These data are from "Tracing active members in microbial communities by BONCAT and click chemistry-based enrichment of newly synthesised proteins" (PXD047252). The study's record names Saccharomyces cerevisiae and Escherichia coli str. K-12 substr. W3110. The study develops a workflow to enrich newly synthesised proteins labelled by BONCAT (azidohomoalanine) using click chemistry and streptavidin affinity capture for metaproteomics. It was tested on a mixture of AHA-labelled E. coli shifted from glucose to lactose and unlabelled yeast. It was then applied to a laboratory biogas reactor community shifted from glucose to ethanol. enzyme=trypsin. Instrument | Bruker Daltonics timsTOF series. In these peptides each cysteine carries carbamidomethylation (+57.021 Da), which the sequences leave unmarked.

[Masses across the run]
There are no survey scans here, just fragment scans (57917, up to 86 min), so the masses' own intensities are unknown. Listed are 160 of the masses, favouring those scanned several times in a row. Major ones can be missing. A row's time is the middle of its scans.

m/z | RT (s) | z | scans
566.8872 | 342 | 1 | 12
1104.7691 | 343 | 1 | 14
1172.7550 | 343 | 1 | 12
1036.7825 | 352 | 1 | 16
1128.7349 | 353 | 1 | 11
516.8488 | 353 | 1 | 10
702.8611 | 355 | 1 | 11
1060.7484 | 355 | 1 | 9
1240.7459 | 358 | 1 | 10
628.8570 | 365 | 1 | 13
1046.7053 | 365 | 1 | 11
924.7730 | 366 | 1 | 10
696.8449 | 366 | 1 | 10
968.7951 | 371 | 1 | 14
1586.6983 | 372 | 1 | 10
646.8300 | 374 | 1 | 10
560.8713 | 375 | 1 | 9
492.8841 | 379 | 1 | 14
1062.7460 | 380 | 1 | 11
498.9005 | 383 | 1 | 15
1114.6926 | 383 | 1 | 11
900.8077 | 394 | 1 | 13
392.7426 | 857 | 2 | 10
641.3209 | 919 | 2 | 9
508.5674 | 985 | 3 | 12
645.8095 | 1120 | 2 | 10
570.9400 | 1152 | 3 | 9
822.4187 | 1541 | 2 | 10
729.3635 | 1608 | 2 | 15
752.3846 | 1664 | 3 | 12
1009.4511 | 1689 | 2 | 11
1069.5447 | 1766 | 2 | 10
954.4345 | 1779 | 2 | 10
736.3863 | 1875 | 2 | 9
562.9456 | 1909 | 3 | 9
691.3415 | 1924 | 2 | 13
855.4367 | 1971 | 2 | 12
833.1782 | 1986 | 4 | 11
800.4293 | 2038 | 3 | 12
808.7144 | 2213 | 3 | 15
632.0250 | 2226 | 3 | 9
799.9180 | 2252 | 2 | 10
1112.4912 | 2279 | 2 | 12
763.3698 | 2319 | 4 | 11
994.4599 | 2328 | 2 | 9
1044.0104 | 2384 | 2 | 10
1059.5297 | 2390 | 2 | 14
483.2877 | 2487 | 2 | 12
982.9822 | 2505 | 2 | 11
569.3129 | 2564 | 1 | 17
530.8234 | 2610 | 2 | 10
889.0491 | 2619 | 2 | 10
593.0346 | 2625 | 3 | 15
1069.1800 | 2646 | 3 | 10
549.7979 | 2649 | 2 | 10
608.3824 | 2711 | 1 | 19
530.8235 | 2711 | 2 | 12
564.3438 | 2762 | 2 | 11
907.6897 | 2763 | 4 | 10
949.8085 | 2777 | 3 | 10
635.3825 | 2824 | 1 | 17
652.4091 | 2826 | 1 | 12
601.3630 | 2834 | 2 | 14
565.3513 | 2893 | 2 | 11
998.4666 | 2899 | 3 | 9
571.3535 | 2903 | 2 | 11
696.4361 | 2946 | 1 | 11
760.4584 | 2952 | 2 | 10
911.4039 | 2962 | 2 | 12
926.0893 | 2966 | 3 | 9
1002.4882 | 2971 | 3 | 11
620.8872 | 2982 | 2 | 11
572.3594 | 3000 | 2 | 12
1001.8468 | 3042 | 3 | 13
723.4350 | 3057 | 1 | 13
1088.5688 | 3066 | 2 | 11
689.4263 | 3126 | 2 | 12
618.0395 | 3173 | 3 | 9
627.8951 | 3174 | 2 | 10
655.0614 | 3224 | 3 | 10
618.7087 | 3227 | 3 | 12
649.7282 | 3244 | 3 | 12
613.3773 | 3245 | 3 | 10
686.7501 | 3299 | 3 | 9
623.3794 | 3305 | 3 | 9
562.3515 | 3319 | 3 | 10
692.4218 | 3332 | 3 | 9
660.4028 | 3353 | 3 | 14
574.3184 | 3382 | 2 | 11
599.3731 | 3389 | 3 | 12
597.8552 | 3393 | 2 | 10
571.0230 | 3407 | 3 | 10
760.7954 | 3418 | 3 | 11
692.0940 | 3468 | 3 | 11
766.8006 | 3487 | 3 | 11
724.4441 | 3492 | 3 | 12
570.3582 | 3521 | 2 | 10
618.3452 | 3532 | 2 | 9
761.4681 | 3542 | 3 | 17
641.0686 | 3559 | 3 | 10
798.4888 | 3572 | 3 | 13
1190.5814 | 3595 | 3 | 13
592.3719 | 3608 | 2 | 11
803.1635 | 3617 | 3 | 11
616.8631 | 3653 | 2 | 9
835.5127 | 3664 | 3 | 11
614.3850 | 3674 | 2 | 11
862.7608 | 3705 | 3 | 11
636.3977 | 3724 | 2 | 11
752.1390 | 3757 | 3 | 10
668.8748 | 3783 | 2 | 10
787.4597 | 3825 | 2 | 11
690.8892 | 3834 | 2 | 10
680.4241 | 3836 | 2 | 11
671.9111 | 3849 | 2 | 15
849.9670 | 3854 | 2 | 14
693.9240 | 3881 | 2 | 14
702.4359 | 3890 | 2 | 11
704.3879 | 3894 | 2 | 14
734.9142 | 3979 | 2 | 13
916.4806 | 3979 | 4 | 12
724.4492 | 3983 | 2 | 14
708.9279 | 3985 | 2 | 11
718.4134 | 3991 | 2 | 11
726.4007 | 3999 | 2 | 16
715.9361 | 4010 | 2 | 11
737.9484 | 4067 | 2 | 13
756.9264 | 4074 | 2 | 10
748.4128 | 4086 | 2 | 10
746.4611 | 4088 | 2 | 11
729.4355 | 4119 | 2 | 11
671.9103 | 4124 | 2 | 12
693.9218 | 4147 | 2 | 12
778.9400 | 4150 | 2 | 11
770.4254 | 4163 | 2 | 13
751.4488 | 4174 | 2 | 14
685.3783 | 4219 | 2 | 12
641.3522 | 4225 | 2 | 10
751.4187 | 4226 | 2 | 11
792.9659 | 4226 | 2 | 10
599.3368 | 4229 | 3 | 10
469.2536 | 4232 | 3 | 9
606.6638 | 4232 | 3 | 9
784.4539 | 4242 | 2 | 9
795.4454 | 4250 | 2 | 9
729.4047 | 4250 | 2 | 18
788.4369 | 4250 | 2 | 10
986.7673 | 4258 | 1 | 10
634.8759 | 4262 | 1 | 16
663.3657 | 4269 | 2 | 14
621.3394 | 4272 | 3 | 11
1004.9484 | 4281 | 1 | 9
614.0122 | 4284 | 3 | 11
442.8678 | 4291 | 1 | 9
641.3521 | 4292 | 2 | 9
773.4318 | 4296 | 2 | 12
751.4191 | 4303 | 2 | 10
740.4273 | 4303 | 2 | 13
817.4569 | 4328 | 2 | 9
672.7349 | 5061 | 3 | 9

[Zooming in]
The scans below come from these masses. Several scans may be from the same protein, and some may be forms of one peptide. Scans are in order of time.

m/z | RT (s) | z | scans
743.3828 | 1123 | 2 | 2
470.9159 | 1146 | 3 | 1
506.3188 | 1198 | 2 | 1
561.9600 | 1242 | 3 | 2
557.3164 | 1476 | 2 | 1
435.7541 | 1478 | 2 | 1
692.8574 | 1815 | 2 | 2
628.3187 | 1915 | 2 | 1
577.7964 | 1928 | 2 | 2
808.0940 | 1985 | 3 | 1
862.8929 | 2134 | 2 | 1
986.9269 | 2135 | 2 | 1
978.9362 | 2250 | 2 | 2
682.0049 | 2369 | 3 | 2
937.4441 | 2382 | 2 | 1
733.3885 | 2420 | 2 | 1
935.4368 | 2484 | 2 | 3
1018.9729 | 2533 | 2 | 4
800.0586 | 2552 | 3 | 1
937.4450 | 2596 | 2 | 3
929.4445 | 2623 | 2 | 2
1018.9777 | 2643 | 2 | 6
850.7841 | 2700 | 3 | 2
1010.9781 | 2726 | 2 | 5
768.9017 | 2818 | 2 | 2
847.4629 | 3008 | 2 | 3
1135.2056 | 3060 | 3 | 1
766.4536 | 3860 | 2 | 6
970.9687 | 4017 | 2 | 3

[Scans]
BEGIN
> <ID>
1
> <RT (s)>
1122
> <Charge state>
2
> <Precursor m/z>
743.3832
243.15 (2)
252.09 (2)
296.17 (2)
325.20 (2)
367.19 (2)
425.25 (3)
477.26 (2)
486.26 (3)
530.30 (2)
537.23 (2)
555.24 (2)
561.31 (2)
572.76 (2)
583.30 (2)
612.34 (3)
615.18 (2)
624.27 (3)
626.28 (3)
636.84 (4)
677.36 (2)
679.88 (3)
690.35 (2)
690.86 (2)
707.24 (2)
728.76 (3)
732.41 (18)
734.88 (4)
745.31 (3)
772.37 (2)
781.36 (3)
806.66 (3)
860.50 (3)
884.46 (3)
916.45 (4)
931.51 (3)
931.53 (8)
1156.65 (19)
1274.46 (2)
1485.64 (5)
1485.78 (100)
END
What each peak is:
- 732.41: y6
- 860.50: y7 +K
- 931.53: y8 +A
- 530.30: y9 2+ +Q
- 1156.65: y10 +P
- 555.24: b5
- 626.28: b6 +A
- 537.23: b5-H2O
- 734.88: precursor-NH3 2+
- 1485.78: precursor
Candidates, best first:
1. EAEPQAKPPTVYR, 90%
From: Zinc uptake regulation protein (zur, P0AC51)

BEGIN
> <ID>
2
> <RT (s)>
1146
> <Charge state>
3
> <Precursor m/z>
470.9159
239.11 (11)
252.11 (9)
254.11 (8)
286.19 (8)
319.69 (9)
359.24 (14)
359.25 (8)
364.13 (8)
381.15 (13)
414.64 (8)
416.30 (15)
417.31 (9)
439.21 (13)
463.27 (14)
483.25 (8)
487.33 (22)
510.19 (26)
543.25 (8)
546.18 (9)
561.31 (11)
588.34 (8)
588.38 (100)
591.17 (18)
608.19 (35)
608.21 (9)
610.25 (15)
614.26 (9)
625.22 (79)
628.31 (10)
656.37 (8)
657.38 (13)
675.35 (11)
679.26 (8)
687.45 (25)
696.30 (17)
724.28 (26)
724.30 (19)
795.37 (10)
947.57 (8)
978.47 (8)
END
What each peak is:
- 416.30: y3 +LKR
- 487.33: y4 +A
- 588.38: y5 +T
- 687.45: y6 +V
- 252.11: b2 +NH
- 381.15: b3 +E
- 625.22: b5 +ED
- 286.19: y2-NH3
- 608.19: b5-NH3
Candidates, best first:
1. NHEEDVVTALKR, 99%
From: Nitrate/nitrite response regulator protein NarL (narL, P0AF30)

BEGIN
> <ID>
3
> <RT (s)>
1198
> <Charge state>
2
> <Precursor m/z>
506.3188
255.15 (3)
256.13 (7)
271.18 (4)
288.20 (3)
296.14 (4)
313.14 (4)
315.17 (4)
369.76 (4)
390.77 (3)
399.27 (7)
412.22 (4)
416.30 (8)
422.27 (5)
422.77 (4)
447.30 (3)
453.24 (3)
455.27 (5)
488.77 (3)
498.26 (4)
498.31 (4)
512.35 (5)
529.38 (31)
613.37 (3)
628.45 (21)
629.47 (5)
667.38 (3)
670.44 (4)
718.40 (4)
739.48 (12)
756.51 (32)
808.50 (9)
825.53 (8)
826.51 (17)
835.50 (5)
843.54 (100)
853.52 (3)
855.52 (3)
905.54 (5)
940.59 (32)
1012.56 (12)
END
What each peak is:
- 288.20: y2 +IR
- 416.30: y3 +K
- 529.38: y4 +L
- 628.45: y5 +V
- 756.51: y6 +Q
- 843.54: y7 +S
- 422.27: y7 2+
- 940.59: y8 +P
- 256.13: b3 +APS
- 271.18: y2-NH3
- 399.27: y3-NH3
- 512.35: y4-NH3
- 739.48: y6-NH3
- 825.53: y7-H2O
- 826.51: y7-NH3
- 412.22: internal-PSQV
Candidates, best first:
1. APSQVLKIR, 99%
From: Dihydroorotase (pyrC, P05020)

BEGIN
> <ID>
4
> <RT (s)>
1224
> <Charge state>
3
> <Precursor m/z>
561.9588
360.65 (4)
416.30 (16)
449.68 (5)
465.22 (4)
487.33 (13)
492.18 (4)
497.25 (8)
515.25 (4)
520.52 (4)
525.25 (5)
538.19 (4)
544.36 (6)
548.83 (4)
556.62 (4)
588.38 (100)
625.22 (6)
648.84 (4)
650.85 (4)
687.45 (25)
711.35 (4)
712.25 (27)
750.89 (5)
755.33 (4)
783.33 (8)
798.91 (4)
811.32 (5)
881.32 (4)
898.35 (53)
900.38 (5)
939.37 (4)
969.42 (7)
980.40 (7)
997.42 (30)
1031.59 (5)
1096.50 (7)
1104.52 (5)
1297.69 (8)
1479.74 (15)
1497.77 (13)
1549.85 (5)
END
Relative to scan 2, the neutral mass is about 273.13 Da heavier. Shared peaks include that scan's y3, y4, y5 and y6. Shifted by that mass: that scan's b2 to 525.25 (b5 here), b5 to 898.35 (b8 here).
What each peak is:
- 416.30: y3 +LKR
- 487.33: y4 +A
- 588.38: y5 +T
- 687.45: y6 +V
- 648.84: y11 2+
- 1497.77: y13 +SN
- 798.91: y14 2+ +V
- 525.25: b5
- 783.33: b7 +EE
- 898.35: b8 +D
- 449.68: b8 2+
- 997.42: b9 +V
- 1096.50: b10 +V
- 1479.74: y13-H2O
- 881.32: b8-NH3
- 980.40: b9-NH3
- 497.25: a5
- 755.33: a7
- 969.42: a9
Candidates, best first:
1. SVSNHEEDVVTALKR, 99%
From: Nitrate/nitrite response regulator protein NarL (narL, P0AF30)

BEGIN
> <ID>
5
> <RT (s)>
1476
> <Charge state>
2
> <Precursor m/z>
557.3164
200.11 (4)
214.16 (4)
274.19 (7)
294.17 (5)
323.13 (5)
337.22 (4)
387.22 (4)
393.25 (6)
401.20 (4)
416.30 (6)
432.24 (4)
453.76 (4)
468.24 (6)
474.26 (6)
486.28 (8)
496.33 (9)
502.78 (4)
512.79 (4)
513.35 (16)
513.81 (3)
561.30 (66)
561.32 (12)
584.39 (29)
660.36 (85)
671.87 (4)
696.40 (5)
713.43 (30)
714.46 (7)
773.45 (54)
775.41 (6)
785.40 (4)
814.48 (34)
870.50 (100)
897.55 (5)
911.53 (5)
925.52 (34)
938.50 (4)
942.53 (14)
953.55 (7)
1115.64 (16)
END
What each peak is:
- 274.19: y2 +VR
- 474.26: y4 +AE
- 561.30: y5 +S
- 660.36: y6 +V
- 773.45: y7 +L
- 387.22: y7 2+
- 870.50: y8 +P
- 486.28: y9 2+ +T
- 953.55: y9-H2O
- 512.79: y10-H2O 2+
Candidates, best first:
1. AATPLVSAEVR, 99%
From: Putrescine-binding periplasmic protein PotF (potF, P31133)

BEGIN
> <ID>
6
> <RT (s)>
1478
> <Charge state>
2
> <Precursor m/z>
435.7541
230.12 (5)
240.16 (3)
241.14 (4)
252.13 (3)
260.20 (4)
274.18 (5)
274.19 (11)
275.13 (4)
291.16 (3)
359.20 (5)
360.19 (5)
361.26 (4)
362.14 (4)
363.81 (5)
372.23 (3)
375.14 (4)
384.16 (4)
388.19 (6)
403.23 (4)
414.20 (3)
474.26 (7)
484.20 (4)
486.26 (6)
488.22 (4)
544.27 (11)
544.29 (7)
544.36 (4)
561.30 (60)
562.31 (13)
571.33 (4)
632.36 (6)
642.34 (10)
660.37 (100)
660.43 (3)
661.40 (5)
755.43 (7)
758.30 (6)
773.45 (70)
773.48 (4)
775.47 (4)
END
Against scan 5, the neutral mass is about 243.12 Da lighter. Shared peaks include that scan's y2, y4, y5, y6 and y7.
What each peak is:
- 274.18: y2 +VR
- 403.23: y3 +E
- 474.26: y4 +A
- 561.30: y5 +S
- 660.37: y6 +V
- 773.45: y7 +L
- 544.27: y5-NH3
- 755.43: y7-H2O
Candidates, best first:
1. PLVSAEVR, 99%
From: Putrescine-binding periplasmic protein PotF (potF, P31133)

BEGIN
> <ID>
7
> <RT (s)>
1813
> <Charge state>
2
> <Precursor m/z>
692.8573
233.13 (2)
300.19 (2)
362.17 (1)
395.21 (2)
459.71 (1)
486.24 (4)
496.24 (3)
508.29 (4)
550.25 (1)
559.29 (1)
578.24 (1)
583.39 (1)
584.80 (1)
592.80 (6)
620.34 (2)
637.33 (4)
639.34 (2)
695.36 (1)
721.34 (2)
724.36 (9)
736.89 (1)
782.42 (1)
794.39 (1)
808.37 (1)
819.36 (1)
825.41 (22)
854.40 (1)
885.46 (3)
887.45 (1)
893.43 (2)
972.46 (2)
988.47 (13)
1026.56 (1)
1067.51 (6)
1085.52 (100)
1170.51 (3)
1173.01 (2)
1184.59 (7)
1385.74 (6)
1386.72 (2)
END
What each peak is:
- 395.21: y3 +YGR
- 508.29: y4 +I
- 637.33: y5 +E
- 724.36: y6 +S
- 825.41: y7 +T
- 988.47: y8 +Y
- 1085.52: y9 +P
- 1184.59: y10 +V
- 592.80: y10 2+
- 300.19: b3 +TVV
- 486.24: y8-NH3 2+
- 1067.51: y9-H2O
- 362.17: internal-PYT
Candidates, best first:
1. TVVPYTSEIYGR, 99%
From: Dihydroorotase (pyrC, P05020)

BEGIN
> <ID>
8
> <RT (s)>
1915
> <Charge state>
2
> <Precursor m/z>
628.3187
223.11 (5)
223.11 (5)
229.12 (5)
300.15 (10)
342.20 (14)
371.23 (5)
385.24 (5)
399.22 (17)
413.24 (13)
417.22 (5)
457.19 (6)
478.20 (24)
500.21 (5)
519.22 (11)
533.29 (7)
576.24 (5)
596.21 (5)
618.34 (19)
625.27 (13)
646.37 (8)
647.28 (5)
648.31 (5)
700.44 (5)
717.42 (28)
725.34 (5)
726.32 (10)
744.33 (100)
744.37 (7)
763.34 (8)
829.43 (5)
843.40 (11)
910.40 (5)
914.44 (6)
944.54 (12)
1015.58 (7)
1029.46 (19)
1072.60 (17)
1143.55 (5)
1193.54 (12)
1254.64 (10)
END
What each peak is:
- 519.22: y4
- 576.24: y5 +G
- 647.28: y6 +A
- 744.33: y7 +P
- 843.40: y8 +V
- 914.44: y9 +A
- 1029.46: y10 +D
- 342.20: b3 +ILD
- 413.24: b4 +A
- 726.32: y7-H2O
- 385.24: a4
- 300.15: internal-LDA
- 399.22: internal-LDAV
- 478.20: internal-PAGHD
- 625.27: internal-PAGHDF
Candidates, best first:
1. ILDAVPAGHDFT, 99%
From: Dihydroorotase (pyrC, P05020)

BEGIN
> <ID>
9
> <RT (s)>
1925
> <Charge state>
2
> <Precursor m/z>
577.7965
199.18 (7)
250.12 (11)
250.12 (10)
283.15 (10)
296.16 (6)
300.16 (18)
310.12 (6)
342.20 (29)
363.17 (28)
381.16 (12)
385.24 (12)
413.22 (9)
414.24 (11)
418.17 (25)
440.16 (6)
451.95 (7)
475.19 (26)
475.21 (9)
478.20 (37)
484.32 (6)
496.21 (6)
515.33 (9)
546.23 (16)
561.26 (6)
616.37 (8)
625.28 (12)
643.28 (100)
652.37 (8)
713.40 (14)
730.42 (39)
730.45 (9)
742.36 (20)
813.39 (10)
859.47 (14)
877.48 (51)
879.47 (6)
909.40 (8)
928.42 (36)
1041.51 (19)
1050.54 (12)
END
Relative to scan 8, the neutral mass is about 101.04 Da lighter. Recurring here: scan 8's b3. Moved by the same mass: scan 8's y4 to 418.17 (y3 here), y5 to 475.19 (y4 here), y6 to 546.23 (y5 here), y7 to 643.28 (y6 here), y8 to 742.36 (y7 here).
What each peak is:
- 418.17: y3 +HDF
- 475.19: y4 +G
- 546.23: y5 +A
- 643.28: y6 +P
- 742.36: y7 +V
- 813.39: y8 +A
- 928.42: y9 +D
- 1041.51: y10 +L
- 342.20: b3 +ILD
- 625.28: y6-H2O
- 199.18: a2
- 300.16: internal-LDA
- 310.12: internal-GHD
- 363.17: internal-PAGH
- 478.20: internal-PAGHD
Candidates, best first:
1. ILDAVPAGHDF, 99%
From: Dihydroorotase (pyrC, P05020)

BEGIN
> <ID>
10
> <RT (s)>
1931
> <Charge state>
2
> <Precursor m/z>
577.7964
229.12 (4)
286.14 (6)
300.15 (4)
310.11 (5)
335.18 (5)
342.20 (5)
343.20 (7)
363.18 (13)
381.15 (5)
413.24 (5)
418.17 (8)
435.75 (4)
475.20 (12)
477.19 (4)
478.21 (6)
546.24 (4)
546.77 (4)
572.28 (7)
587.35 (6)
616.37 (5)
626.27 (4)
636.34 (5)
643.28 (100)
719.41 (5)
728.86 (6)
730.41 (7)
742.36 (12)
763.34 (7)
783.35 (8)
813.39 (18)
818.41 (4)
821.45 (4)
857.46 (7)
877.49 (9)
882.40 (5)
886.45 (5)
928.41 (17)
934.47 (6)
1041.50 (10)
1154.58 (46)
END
The same precursor as scan 9 and at about the same time. Shared peaks include scan 9's y3, y4, y5, y6, y7, y8, y9 and y10.
What each peak is:
- 418.17: y3 +HDF
- 475.20: y4 +G
- 546.24: y5 +A
- 643.28: y6 +P
- 742.36: y7 +V
- 813.39: y8 +A
- 928.41: y9 +D
- 1041.50: y10 +L
- 342.20: b3 +ILD
- 413.24: b4 +A
- 719.41: b8-H2O
- 1154.58: precursor
- 300.15: internal-LDA
- 363.18: internal-PAGH
- 381.15: internal-AGHD
- 478.21: internal-PAGHD
Candidates, best first:
1. ILDAVPAGHDF, 99%
From: Dihydroorotase (pyrC, P05020)

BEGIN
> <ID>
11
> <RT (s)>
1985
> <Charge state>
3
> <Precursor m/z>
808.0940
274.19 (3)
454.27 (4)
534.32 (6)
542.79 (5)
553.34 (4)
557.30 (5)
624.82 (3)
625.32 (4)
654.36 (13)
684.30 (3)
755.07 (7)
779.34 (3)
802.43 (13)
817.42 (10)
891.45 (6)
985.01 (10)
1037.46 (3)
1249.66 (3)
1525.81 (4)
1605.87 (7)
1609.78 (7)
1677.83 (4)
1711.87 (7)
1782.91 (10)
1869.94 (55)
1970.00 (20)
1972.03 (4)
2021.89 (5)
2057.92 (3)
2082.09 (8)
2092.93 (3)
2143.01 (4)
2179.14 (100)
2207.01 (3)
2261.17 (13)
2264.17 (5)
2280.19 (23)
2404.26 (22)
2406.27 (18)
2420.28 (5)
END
Compared with scan 5, this peptide measures about 1308.64 Da heavier. The peaks in common include that scan's y2. Moved by the same mass: that scan's y4 to 1782.91 (y16 here), y5 to 1869.94 (y17 here), y7 to 2082.09 (y19 here), y8 to 2179.14 (y20 here).
What each peak is:
- 274.19: y2 +VR
- 557.30: y5 +PAD
- 654.36: y6 +P
- 817.42: y7 +Y
- 542.79: y10 2+ +PGI
- 1711.87: y15
- 1782.91: y16 +A
- 1869.94: y17 +S
- 985.01: y18 2+ +V
- 2082.09: y19 +L
- 2179.14: y20 +P
- 2280.19: y21 +T
- 454.27: b5
- 553.34: b6 +V
- 1605.87: b16
- 802.43: precursor-NH3 3+
Candidates, best first:
1. AATPLVSAEVRENPGIYPPADVR, 99%
From: Putrescine-binding periplasmic protein PotF (potF, P31133)

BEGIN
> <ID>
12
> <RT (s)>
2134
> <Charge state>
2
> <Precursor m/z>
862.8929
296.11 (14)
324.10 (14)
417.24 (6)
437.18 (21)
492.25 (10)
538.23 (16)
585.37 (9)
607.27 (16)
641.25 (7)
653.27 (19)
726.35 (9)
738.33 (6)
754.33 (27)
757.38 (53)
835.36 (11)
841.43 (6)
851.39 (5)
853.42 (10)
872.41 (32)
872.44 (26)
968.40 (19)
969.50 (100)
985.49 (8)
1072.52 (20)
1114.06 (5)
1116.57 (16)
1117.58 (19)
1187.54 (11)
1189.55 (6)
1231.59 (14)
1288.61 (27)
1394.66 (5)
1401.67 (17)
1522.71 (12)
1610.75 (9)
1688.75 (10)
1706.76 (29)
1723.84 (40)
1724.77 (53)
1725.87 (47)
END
What each peak is:
- 417.24: y3 +LER
- 757.38: y6 +PNE
- 872.41: y7 +D
- 985.49: y8 +L
- 1072.52: y9 +S
- 1187.54: y10 +D
- 1401.67: y12 +LT
- 324.10: b2 +CY
- 437.18: b3 +L
- 538.23: b4 +T
- 653.27: b5 +D
- 968.40: b8 +SLD
- 835.36: b7-H2O
- 296.11: a2
- 1724.77: precursor
Candidates, best first:
1. CYLTDSLDPNELER, 99%
From: Dihydroorotase (pyrC, P05020)

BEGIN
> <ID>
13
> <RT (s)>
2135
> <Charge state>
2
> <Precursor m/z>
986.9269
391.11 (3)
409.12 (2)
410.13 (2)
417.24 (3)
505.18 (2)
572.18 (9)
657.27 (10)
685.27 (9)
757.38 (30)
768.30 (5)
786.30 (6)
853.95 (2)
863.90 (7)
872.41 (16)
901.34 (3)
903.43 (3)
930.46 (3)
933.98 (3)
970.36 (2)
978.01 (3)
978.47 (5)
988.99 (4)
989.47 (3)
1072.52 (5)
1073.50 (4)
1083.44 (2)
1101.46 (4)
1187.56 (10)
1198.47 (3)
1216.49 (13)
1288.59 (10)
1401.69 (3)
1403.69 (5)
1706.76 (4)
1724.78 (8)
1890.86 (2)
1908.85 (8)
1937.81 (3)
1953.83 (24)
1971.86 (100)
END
Relative to scan 12, this peptide measures about 248.07 Da heavier. The peaks in common include scan 12's y3, y6, y7, y9, y10 and y12. Moved by the same mass: that scan's b3 to 685.27 (b5 here), b5 to 901.34 (b7 here), b8 to 1216.49 (b10 here).
What each peak is:
- 417.24: y3 +LER
- 757.38: y6 +PNE
- 872.41: y7 +D
- 1072.52: y9 +SL
- 1187.56: y10 +D
- 1288.59: y11 +T
- 1401.69: y12 +L
- 1724.78: y14 +CY
- 409.12: b3 +M[+15.9949]TC
- 572.18: b4 +Y
- 685.27: b5 +L
- 901.34: b7 +TD
- 1101.46: b9 +SL
- 1216.49: b10 +D
- 1706.76: y14-H2O
- 391.11: b3-H2O
- 768.30: b6-H2O
- 970.36: b8-H2O
- 1083.44: b9-H2O
- 1198.47: b10-H2O
- 657.27: a5
Candidates, best first:
1. M[+15.9949]TCYLTDSLDPNELER, 99%
From: Dihydroorotase (pyrC, P05020)

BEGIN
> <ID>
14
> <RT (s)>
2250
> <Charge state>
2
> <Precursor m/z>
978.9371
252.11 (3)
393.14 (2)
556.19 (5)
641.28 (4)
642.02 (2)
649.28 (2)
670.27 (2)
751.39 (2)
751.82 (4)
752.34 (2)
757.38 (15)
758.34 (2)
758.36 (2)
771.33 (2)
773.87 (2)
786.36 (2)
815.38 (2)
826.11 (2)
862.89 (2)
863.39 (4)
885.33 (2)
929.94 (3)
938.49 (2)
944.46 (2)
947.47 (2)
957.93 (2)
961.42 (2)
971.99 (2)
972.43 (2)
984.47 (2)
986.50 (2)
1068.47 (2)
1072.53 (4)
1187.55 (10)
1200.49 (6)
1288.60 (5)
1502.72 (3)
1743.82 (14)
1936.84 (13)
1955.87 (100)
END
Relative to scan 13, the neutral mass is about 15.98 Da lighter. Recurring here: that scan's y6, y9, y10 and y11. Shifted by that mass: that scan's b10 to 1200.49.
What each peak is:
- 757.38: y6
- 1072.53: y9 +SLD
- 1187.55: y10 +D
- 1288.60: y11 +T
- 862.89: y14 2+ +CYL
- 556.19: b4
- 1200.49: b10
- 773.87: y13-H2O 2+
- 863.39: y14 2+ isotope
Candidates, best first:
1. MTCYLTDSLDPNELER, 90%
From: Dihydroorotase (pyrC, P05020)

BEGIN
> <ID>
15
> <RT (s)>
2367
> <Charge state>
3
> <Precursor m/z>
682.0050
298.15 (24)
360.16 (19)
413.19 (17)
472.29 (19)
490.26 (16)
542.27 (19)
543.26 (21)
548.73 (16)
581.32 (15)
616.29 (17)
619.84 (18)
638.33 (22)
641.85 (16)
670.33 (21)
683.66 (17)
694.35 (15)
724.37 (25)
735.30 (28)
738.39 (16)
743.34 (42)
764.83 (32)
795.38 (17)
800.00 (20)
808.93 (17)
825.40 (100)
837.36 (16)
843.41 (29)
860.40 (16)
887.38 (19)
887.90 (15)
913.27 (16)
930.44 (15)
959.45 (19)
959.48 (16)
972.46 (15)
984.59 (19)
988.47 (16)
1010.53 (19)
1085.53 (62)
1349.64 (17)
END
Against scan 7, the neutral mass is about 659.29 Da heavier. Recurring here: scan 7's y6, y7, y8 and y9. Moved by the same mass: that scan's b3 to 959.48 (b9 here).
What each peak is:
- 724.37: y6
- 825.40: y7 +T
- 988.47: y8 +Y
- 1085.53: y9 +P
- 543.26: y9 2+
- 860.40: b8
- 959.48: b9 +V
- 743.34: b7-H2O
- 360.16: internal-DML
Candidates, best first:
1. DGDMLKTVVPYTSEIYGR, 90%
From: Dihydroorotase (pyrC, P05020)

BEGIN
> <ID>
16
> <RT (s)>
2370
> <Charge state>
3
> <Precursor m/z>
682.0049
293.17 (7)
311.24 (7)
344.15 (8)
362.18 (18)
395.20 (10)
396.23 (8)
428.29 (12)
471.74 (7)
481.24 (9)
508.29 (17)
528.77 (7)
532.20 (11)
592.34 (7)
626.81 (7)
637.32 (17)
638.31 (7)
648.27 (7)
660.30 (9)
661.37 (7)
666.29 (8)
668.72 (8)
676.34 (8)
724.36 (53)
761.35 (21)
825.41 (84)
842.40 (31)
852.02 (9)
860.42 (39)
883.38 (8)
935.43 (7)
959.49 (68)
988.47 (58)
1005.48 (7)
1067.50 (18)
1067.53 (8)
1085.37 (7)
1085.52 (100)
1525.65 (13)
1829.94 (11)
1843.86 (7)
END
Same precursor as scan 15 and at about the same time. The peaks in common include that scan's b8, b9, y6, y7, y8 and y9.
What each peak is:
- 395.20: y3 +YGR
- 508.29: y4 +I
- 637.32: y5 +E
- 724.36: y6 +S
- 825.41: y7 +T
- 988.47: y8 +Y
- 1085.52: y9 +P
- 532.20: b5
- 660.30: b6 +K
- 761.35: b7 +T
- 860.42: b8 +V
- 959.49: b9 +V
- 528.77: b10 2+ +P
- 1067.53: y9-H2O
- 842.40: b8-H2O
- 471.74: b9-NH3 2+
- 676.34: precursor-NH3 3+
- 428.29: internal-KTVV
Candidates, best first:
1. DGDMLKTVVPYTSEIYGR, 99%
From: Dihydroorotase (pyrC, P05020)

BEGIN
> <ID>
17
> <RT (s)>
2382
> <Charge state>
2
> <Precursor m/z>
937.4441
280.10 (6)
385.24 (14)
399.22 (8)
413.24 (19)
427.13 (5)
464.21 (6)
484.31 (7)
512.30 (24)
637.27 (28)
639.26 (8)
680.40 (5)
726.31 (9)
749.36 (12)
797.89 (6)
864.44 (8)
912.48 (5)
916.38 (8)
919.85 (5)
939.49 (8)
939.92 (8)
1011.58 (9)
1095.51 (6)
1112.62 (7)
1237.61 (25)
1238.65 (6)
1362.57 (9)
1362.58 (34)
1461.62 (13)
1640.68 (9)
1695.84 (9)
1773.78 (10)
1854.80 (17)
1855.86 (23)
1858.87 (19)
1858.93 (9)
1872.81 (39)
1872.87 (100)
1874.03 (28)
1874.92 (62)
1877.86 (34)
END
What each peak is:
- 280.10: y2 +TC
- 427.13: y3 +M[+15.9949]
- 637.27: y5 +PL
- 1362.58: y12
- 413.24: b4
- 512.30: b5 +V
- 680.40: b7 +PA
- 1237.61: b12
- 797.89: b15 2+ +PLM[+15.9949]
- 1695.84: b16 +T
- 385.24: a4
- 399.22: internal-LDAV
Candidates, best first:
1. ILDAVPAGHDFTPLM[+15.9949]TC, 90%
From: Dihydroorotase (pyrC, P05020)

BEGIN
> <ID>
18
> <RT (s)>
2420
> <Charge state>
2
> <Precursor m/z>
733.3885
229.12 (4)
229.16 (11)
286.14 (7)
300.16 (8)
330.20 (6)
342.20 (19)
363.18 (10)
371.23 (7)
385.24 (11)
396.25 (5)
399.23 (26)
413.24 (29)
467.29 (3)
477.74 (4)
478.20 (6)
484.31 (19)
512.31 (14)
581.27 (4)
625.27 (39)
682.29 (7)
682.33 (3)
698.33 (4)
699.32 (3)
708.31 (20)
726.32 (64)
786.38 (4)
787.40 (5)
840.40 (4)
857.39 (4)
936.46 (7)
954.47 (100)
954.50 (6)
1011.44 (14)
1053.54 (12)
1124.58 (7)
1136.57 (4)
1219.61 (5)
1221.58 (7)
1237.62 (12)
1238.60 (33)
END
Compared with scan 8, the neutral mass is about 210.14 Da heavier. The peaks in common include scan 8's b3 and b4. Shifted by that mass: scan 8's y5 to 786.38 (y7 here), y7 to 954.47 (y9 here), y8 to 1053.54 (y10 here), y9 to 1124.58 (y11 here).
What each peak is:
- 229.16: y2 +PL
- 330.20: y3 +T
- 786.38: y7
- 954.47: y9 +PA
- 477.74: y9 2+
- 1053.54: y10 +V
- 1124.58: y11 +A
- 342.20: b3 +ILD
- 413.24: b4 +A
- 512.31: b5 +V
- 1136.57: b11
- 1237.62: b12 +T
- 936.46: y9-H2O
- 1221.58: y12-H2O
- 1219.61: b12-H2O
- 385.24: a4
- 229.12: internal-LD
- 286.14: internal-DAV
- 300.16: internal-LDA
- 363.18: internal-PAGH
- 399.23: internal-LDAV
- 478.20: internal-PAGHD
- 625.27: internal-PAGHDF
Candidates, best first:
1. ILDAVPAGHDFTPL, 90%
From: Dihydroorotase (pyrC, P05020)

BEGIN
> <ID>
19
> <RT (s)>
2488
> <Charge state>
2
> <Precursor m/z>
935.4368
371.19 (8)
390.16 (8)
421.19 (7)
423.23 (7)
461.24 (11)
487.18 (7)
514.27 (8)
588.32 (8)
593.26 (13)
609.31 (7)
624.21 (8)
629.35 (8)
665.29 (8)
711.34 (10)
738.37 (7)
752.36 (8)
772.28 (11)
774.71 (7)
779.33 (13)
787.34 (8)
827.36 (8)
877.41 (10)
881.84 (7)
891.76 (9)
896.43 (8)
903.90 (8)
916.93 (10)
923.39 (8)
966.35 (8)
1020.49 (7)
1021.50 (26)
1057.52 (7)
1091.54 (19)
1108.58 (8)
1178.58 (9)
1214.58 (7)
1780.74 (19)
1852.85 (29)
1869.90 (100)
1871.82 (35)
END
What each peak is:
- 423.23: y3 +FEK
- 1020.49: y9
- 1091.54: y10 +A
- 779.33: b6
Candidates, best first:
1. NWSDYIAPDTVANFEK, 60%
From: Putrescine-binding periplasmic protein PotF (potF, P31133), if the peptide is right

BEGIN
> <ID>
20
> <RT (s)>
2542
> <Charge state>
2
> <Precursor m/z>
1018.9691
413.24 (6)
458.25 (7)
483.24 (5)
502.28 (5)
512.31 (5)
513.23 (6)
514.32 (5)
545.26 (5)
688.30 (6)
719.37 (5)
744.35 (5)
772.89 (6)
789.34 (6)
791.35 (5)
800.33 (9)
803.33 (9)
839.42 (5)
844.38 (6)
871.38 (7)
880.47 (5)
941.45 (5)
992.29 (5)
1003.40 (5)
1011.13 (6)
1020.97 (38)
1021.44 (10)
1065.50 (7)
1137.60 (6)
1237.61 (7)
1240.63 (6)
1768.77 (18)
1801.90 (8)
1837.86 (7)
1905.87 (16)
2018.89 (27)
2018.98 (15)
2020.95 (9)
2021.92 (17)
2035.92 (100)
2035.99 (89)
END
Compared with scan 17, the neutral mass is about 163.05 Da heavier. Recurring here: scan 17's b4, b5 and b12. Moved by the same mass: scan 17's y5 to 800.33 (y6 here).
What each peak is:
- 800.33: y6
- 413.24: b4
- 512.31: b5 +V
- 1237.61: b12
- 1905.87: y17-H2O
- 839.42: b16-H2O 2+
- 1837.86: b17-H2O
Candidates, best first:
1. ILDAVPAGHDFTPLM[+15.9949]TCY, 55%
From: Dihydroorotase (pyrC, P05020), if the peptide is right

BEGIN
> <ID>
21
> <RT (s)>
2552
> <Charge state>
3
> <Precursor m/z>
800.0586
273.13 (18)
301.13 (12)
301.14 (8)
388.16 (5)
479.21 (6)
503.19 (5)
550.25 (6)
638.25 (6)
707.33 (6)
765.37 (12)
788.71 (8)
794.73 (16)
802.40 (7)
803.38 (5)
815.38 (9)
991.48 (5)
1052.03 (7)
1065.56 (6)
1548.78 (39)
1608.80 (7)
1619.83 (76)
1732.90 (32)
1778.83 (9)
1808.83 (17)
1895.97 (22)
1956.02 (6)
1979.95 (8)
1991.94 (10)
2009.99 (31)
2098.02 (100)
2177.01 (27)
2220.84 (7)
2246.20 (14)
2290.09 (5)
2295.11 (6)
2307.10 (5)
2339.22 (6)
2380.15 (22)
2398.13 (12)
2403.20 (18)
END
What each peak is:
- 1065.56: y9
- 1548.78: y14
- 1619.83: y15 +A
- 1732.90: y16 +I
- 1895.97: y17 +Y
- 2098.02: y19 +SD
- 301.13: b2 +NW
- 388.16: b3 +S
- 503.19: b4 +D
- 273.13: a2
- 2398.13: precursor
- 479.21: internal-SDYI
Candidates, best first:
1. NWSDYIAPDTVANFEKETGIK, 90%
From: Putrescine-binding periplasmic protein PotF (potF, P31133)

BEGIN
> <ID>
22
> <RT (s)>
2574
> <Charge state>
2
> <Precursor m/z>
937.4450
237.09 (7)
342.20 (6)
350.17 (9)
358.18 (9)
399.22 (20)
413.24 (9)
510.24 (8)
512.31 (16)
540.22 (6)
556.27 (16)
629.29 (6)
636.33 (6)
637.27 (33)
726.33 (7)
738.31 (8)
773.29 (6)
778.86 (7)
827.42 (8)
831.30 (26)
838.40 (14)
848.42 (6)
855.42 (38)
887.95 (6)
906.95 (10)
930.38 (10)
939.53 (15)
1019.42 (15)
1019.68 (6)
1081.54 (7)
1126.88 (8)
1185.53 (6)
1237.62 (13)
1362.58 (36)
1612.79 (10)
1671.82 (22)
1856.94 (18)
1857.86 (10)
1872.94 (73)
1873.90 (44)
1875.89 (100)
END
The same precursor as scan 17, but 3 min later. Recurring here: scan 17's b4, b5, b12, y5 and y12.
What each peak is:
- 540.22: y4
- 637.27: y5 +P
- 738.31: y6 +T
- 1362.58: y12
- 413.24: b4
- 512.31: b5 +V
- 1237.62: b12
- 848.42: b16 2+
Candidates, best first:
1. ILDAVPAGHDFTPLM[+15.9949]TC, 90%
From: Dihydroorotase (pyrC, P05020)

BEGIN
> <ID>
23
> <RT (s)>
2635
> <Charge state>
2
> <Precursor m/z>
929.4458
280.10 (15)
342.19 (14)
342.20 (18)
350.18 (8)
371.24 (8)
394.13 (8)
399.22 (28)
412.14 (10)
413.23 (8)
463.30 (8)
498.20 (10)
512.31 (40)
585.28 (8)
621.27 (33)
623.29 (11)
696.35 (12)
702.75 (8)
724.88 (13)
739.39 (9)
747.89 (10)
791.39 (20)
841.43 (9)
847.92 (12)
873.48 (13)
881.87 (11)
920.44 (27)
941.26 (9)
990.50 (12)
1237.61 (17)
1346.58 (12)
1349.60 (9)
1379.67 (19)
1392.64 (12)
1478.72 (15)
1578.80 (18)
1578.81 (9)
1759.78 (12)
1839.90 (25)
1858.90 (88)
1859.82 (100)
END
Relative to scan 17, the neutral mass is about 16.00 Da lighter. Shared peaks include that scan's b4, b5, b12 and y2. Shifted by that mass: that scan's y5 to 621.27, y12 to 1346.58.
What each peak is:
- 280.10: y2 +TC
- 621.27: y5 +PLM
- 1346.58: y12
- 342.20: b3 +ILD
- 413.23: b4 +A
- 512.31: b5 +V
- 1237.61: b12
- 1578.80: b15 +PLM
- 920.44: precursor-H2O 2+
- 399.22: internal-LDAV
Candidates, best first:
1. ILDAVPAGHDFTPLMTC, 80%
From: Dihydroorotase (pyrC, P05020), if the peptide is right

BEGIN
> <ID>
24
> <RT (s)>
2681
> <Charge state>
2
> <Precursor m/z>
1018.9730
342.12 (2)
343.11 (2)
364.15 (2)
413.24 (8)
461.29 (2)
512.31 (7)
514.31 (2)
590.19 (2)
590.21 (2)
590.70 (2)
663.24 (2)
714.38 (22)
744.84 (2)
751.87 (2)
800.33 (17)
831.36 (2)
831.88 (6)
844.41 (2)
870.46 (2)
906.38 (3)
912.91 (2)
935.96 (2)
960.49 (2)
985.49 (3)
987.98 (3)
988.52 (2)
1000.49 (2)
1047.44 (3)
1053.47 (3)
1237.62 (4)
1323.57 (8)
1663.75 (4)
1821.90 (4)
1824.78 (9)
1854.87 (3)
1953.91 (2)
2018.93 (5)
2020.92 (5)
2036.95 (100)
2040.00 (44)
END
Compared with scan 22, this peptide measures about 163.06 Da heavier. Shared peaks include scan 22's b4, b5 and b12. Moved by the same mass: that scan's y5 to 800.33 (y6 here).
What each peak is:
- 590.19: y4
- 800.33: y6 +PL
- 413.24: b4
- 512.31: b5 +V
- 1237.62: b12
- 2036.95: precursor
Candidates, best first:
1. ILDAVPAGHDFTPLM[+15.9949]TCY, 85%
From: Dihydroorotase (pyrC, P05020)

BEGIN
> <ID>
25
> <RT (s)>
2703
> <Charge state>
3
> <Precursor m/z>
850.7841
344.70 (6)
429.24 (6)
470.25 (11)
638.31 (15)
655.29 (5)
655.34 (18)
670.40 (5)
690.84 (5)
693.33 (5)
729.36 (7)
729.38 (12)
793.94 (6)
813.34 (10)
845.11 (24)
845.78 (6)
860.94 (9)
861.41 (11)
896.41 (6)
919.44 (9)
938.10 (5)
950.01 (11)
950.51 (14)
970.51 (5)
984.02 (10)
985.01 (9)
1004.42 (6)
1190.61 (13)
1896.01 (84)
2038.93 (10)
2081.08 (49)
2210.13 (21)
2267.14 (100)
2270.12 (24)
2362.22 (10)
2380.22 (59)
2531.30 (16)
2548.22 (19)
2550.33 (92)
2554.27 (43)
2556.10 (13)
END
What each peak is:
- 729.38: y6
- 429.24: y7 2+ +K
- 1896.01: y16
- 984.02: y17 2+ +A
- 2081.08: y18 +N
- 2210.13: y19 +E
- 2267.14: y20 +G
- 2380.22: y21 +L
- 1190.61: y21 2+
- 470.25: b5
- 655.34: b7 +NA
- 2362.22: y21-H2O
- 638.31: b7-NH3
- 845.11: precursor-NH3 3+
- 2550.33: precursor
Candidates, best first:
1. AVLGENAPVDSWDLILKPENLEK, 90%
From: Putrescine-binding periplasmic protein PotF (potF, P31133)

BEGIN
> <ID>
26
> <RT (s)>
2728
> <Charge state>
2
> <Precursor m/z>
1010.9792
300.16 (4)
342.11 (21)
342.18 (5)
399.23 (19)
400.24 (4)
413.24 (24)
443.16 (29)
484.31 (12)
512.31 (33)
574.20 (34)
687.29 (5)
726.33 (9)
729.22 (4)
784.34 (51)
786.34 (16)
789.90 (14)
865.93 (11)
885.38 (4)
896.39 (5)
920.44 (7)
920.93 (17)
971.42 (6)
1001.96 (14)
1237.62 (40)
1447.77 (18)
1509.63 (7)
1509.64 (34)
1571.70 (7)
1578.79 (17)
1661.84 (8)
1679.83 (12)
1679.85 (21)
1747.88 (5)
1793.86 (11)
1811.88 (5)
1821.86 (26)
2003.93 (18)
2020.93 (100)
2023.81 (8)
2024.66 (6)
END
Compared with scan 24, this peptide measures about 15.99 Da lighter. The peaks in common include scan 24's b4, b5 and b12. Moved by the same mass: scan 24's y4 to 574.20, y6 to 784.34.
What each peak is:
- 342.11: y2 +CY
- 443.16: y3 +T
- 574.20: y4 +M
- 687.29: y5 +L
- 784.34: y6 +P
- 885.38: y7 +T
- 1509.64: y13
- 413.24: b4
- 512.31: b5 +V
- 1237.62: b12
- 1447.77: b14 +PL
- 1578.79: b15 +M
- 789.90: b15 2+
- 1679.85: b16 +T
- 920.44: b17 2+ +C
- 1661.84: b16-H2O
- 1821.86: b17-H2O
- 1001.96: precursor-H2O 2+
- 300.16: internal-LDA
- 399.23: internal-LDAV
Candidates, best first:
1. ILDAVPAGHDFTPLMTCY, 99%
From: Dihydroorotase (pyrC, P05020)

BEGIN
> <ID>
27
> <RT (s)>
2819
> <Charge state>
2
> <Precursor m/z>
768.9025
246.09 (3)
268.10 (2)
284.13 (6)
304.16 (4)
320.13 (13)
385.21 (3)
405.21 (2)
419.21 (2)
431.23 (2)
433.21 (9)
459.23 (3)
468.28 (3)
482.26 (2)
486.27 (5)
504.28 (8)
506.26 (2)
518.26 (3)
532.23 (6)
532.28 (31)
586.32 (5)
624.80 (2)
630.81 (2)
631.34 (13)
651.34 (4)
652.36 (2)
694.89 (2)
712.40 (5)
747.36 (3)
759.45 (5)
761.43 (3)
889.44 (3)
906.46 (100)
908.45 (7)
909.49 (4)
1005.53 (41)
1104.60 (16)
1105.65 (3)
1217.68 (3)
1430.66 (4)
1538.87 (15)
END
What each peak is:
- 304.16: y2 +ER
- 651.34: y5 +SFL
- 405.21: y7 2+ +SA
- 906.46: y8 +P
- 1005.53: y9 +V
- 1104.60: y10 +V
- 1217.68: y11 +L
- 320.13: b3 +GFD
- 433.21: b4 +L
- 532.28: b5 +V
- 631.34: b6 +V
- 889.44: y8-NH3
- 504.28: a5
Candidates, best first:
1. GFDLVVPSASFLER, 98%
From: Putrescine-binding periplasmic protein PotF (potF, P31133)

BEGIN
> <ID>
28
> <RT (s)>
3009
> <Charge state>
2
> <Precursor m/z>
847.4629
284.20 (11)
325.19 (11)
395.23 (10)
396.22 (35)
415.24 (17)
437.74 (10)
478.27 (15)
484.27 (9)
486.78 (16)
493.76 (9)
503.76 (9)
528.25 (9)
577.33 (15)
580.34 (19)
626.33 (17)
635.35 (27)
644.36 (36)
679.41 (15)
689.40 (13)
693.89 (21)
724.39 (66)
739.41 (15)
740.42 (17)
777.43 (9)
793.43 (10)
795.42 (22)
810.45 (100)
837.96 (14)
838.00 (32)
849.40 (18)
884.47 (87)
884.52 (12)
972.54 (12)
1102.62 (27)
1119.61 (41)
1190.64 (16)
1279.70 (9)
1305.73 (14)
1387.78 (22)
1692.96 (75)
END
What each peak is:
- 884.47: y9
- 284.20: b3 +AIV
- 415.24: b4 +M
- 626.33: b6 +PN
- 739.41: b7 +L
- 810.45: b8 +A
- 1305.73: b13
- 793.43: b8-NH3
- 325.19: internal-PNL
- 396.22: internal-PNLA
Candidates, best first:
1. AIVMPNLAPPVTTVEAA, 90%
From: Dihydroorotase (pyrC, P05020)

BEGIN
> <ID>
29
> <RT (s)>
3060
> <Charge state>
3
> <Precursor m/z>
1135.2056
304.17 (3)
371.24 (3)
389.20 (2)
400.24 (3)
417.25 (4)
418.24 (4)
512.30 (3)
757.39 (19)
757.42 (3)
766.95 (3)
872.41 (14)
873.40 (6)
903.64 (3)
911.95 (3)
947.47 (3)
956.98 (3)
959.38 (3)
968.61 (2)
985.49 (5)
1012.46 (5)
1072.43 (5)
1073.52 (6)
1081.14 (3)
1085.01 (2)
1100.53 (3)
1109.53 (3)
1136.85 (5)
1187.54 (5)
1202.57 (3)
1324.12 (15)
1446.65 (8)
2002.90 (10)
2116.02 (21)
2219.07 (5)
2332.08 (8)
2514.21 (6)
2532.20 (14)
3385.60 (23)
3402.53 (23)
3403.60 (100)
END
Against scan 14, this peptide measures about 1446.74 Da heavier. The peaks in common include that scan's y6 and y10. Shifted by that mass: that scan's b4 to 2002.90 (b18 here).
What each peak is:
- 304.17: y2 +ER
- 417.25: y3 +L
- 757.39: y6 +PNE
- 872.41: y7 +D
- 985.49: y8 +L
- 1187.54: y10 +DS
- 1446.65: y25 2+
- 512.30: b5
- 2002.90: b18
- 2116.02: b19 +L
- 2332.08: b21 +TD
- 2532.20: b23 +SL
- 1324.12: b24 2+ +D
- 2514.21: b23-H2O
- 3403.60: precursor
Candidates, best first:
1. ILDAVPAGHDFTPLMTCYLTDSLDPNELER, 90%
From: Dihydroorotase (pyrC, P05020)

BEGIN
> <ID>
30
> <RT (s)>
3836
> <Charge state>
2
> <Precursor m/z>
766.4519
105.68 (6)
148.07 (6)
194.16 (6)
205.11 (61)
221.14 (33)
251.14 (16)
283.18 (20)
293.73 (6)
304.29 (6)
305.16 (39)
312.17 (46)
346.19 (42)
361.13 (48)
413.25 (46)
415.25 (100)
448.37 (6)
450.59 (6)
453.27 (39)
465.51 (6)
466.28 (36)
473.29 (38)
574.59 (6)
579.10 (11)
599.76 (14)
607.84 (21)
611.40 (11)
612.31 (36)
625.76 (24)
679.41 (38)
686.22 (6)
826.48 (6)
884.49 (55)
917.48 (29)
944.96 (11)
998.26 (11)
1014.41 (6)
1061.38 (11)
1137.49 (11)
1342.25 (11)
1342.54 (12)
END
What each peak is: -
Candidates, best first: no reliable match

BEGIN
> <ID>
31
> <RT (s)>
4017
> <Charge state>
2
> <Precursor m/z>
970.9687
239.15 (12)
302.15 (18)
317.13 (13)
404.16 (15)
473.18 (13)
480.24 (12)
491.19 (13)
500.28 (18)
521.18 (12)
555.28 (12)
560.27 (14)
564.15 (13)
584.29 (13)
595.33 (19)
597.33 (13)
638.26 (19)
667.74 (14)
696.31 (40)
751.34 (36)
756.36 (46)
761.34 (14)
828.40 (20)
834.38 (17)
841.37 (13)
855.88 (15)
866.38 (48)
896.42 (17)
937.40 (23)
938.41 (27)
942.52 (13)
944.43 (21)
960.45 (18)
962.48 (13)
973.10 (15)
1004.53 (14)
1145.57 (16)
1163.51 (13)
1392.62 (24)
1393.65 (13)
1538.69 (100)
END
What each peak is:
- 1004.53: y9
- 404.16: b4
- 491.19: b5 +S
- 638.26: b6 +F
- 751.34: b7 +L
- 866.38: b8 +D
- 937.40: b9 +A
- 1163.51: b11 +PE
- 1538.69: b14 +EVF
- 473.18: b5-H2O
- 938.41: b9 isotope
Candidates, best first:
1. SCGVSFLDAPEEVFATVL, 90%
From: Putrescine-binding periplasmic protein PotF (potF, P31133)

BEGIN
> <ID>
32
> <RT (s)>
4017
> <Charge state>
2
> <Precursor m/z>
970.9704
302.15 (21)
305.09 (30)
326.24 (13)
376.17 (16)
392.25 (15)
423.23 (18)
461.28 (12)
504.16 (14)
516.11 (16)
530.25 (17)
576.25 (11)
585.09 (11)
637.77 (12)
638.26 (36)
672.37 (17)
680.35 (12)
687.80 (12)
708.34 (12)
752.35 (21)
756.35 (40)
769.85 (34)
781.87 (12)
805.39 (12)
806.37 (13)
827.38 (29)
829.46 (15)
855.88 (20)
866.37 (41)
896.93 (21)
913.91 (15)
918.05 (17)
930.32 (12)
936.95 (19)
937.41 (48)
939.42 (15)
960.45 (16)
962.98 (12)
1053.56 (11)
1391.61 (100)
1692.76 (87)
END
Same precursor as scan 31 and at about the same time. The peaks in common include scan 31's b6, b8 and b9.
What each peak is:
- 305.09: b3 +SCG
- 638.26: b6 +VSF
- 866.37: b8 +LD
- 937.41: b9 +A
- 1391.61: b13
- 1692.76: b16-H2O
Candidates, best first:
1. SCGVSFLDAPEEVFATVL, 75%
From: Putrescine-binding periplasmic protein PotF (potF, P31133), if the peptide is right

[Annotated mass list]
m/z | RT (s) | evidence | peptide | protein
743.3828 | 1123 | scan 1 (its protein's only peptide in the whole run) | EAEPQAKPPTVYR | zur (rests on one peptide)
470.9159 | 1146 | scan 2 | NHEEDVVTALKR | narL
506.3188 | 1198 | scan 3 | APSQVLKIR | pyrC
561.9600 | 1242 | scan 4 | SVSNHEEDVVTALKR | narL
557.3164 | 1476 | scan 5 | AATPLVSAEVR | potF
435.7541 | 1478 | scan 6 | PLVSAEVR | potF
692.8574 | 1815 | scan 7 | TVVPYTSEIYGR | pyrC
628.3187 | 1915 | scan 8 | ILDAVPAGHDFT | pyrC
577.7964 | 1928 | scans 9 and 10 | ILDAVPAGHDF | pyrC
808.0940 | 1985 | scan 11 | AATPLVSAEVRENPGIYPPADVR | potF
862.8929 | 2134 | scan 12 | CYLTDSLDPNELER | pyrC
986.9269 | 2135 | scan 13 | M[+15.9949]TCYLTDSLDPNELER | pyrC
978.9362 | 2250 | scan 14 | MTCYLTDSLDPNELER | pyrC
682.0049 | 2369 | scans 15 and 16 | DGDMLKTVVPYTSEIYGR | pyrC
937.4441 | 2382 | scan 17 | ILDAVPAGHDFTPLM[+15.9949]TC | pyrC
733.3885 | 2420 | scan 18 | ILDAVPAGHDFTPL | pyrC
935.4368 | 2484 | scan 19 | NWSDYIAPDTVANFEK (uncertain) | potF, if the peptide is right
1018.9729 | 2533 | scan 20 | ILDAVPAGHDFTPLM[+15.9949]TCY (uncertain) | pyrC, if the peptide is right
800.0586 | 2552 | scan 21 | NWSDYIAPDTVANFEKETGIK | potF
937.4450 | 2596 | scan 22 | ILDAVPAGHDFTPLM[+15.9949]TC | pyrC
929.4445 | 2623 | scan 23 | ILDAVPAGHDFTPLMTC (uncertain) | pyrC, if the peptide is right
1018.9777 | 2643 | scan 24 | ILDAVPAGHDFTPLM[+15.9949]TCY | pyrC
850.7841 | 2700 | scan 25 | AVLGENAPVDSWDLILKPENLEK | potF
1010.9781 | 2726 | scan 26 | ILDAVPAGHDFTPLMTCY | pyrC
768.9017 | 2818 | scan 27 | GFDLVVPSASFLER | potF
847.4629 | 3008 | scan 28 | AIVMPNLAPPVTTVEAA | pyrC
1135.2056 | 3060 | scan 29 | ILDAVPAGHDFTPLMTCYLTDSLDPNELER | pyrC
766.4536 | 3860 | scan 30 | likely an ethoxylated polymer, in a series with steps of C2H4O | -
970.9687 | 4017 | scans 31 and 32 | SCGVSFLDAPEEVFATVL | potF

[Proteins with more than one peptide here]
- Scans 2 and 4: 2 peptides of Nitrate/nitrite response regulator protein NarL (narL, P0AF30). These scans cover residues 87-101 of its 216 residues.
- Scans 3, 7, 8, 9, 10, 12, 13, 14, 15, 16, 17, 18, 22, 24, 26, 28 and 29: 12 peptides of Dihydroorotase (pyrC, P05020). These scans cover residues 3-11, 22-56 and 63-92 of its 348 residues. Scans 20 and 23 may belong here too.
- Scans 5, 6, 11, 21, 25, 27 and 31: 7 peptides of Putrescine-binding periplasmic protein PotF (potF, P31133). These scans cover residues 36-56, 78-91, 149-171, 174-191 and 320-342 of its 370 residues. Scans 19 and 32 may belong here too.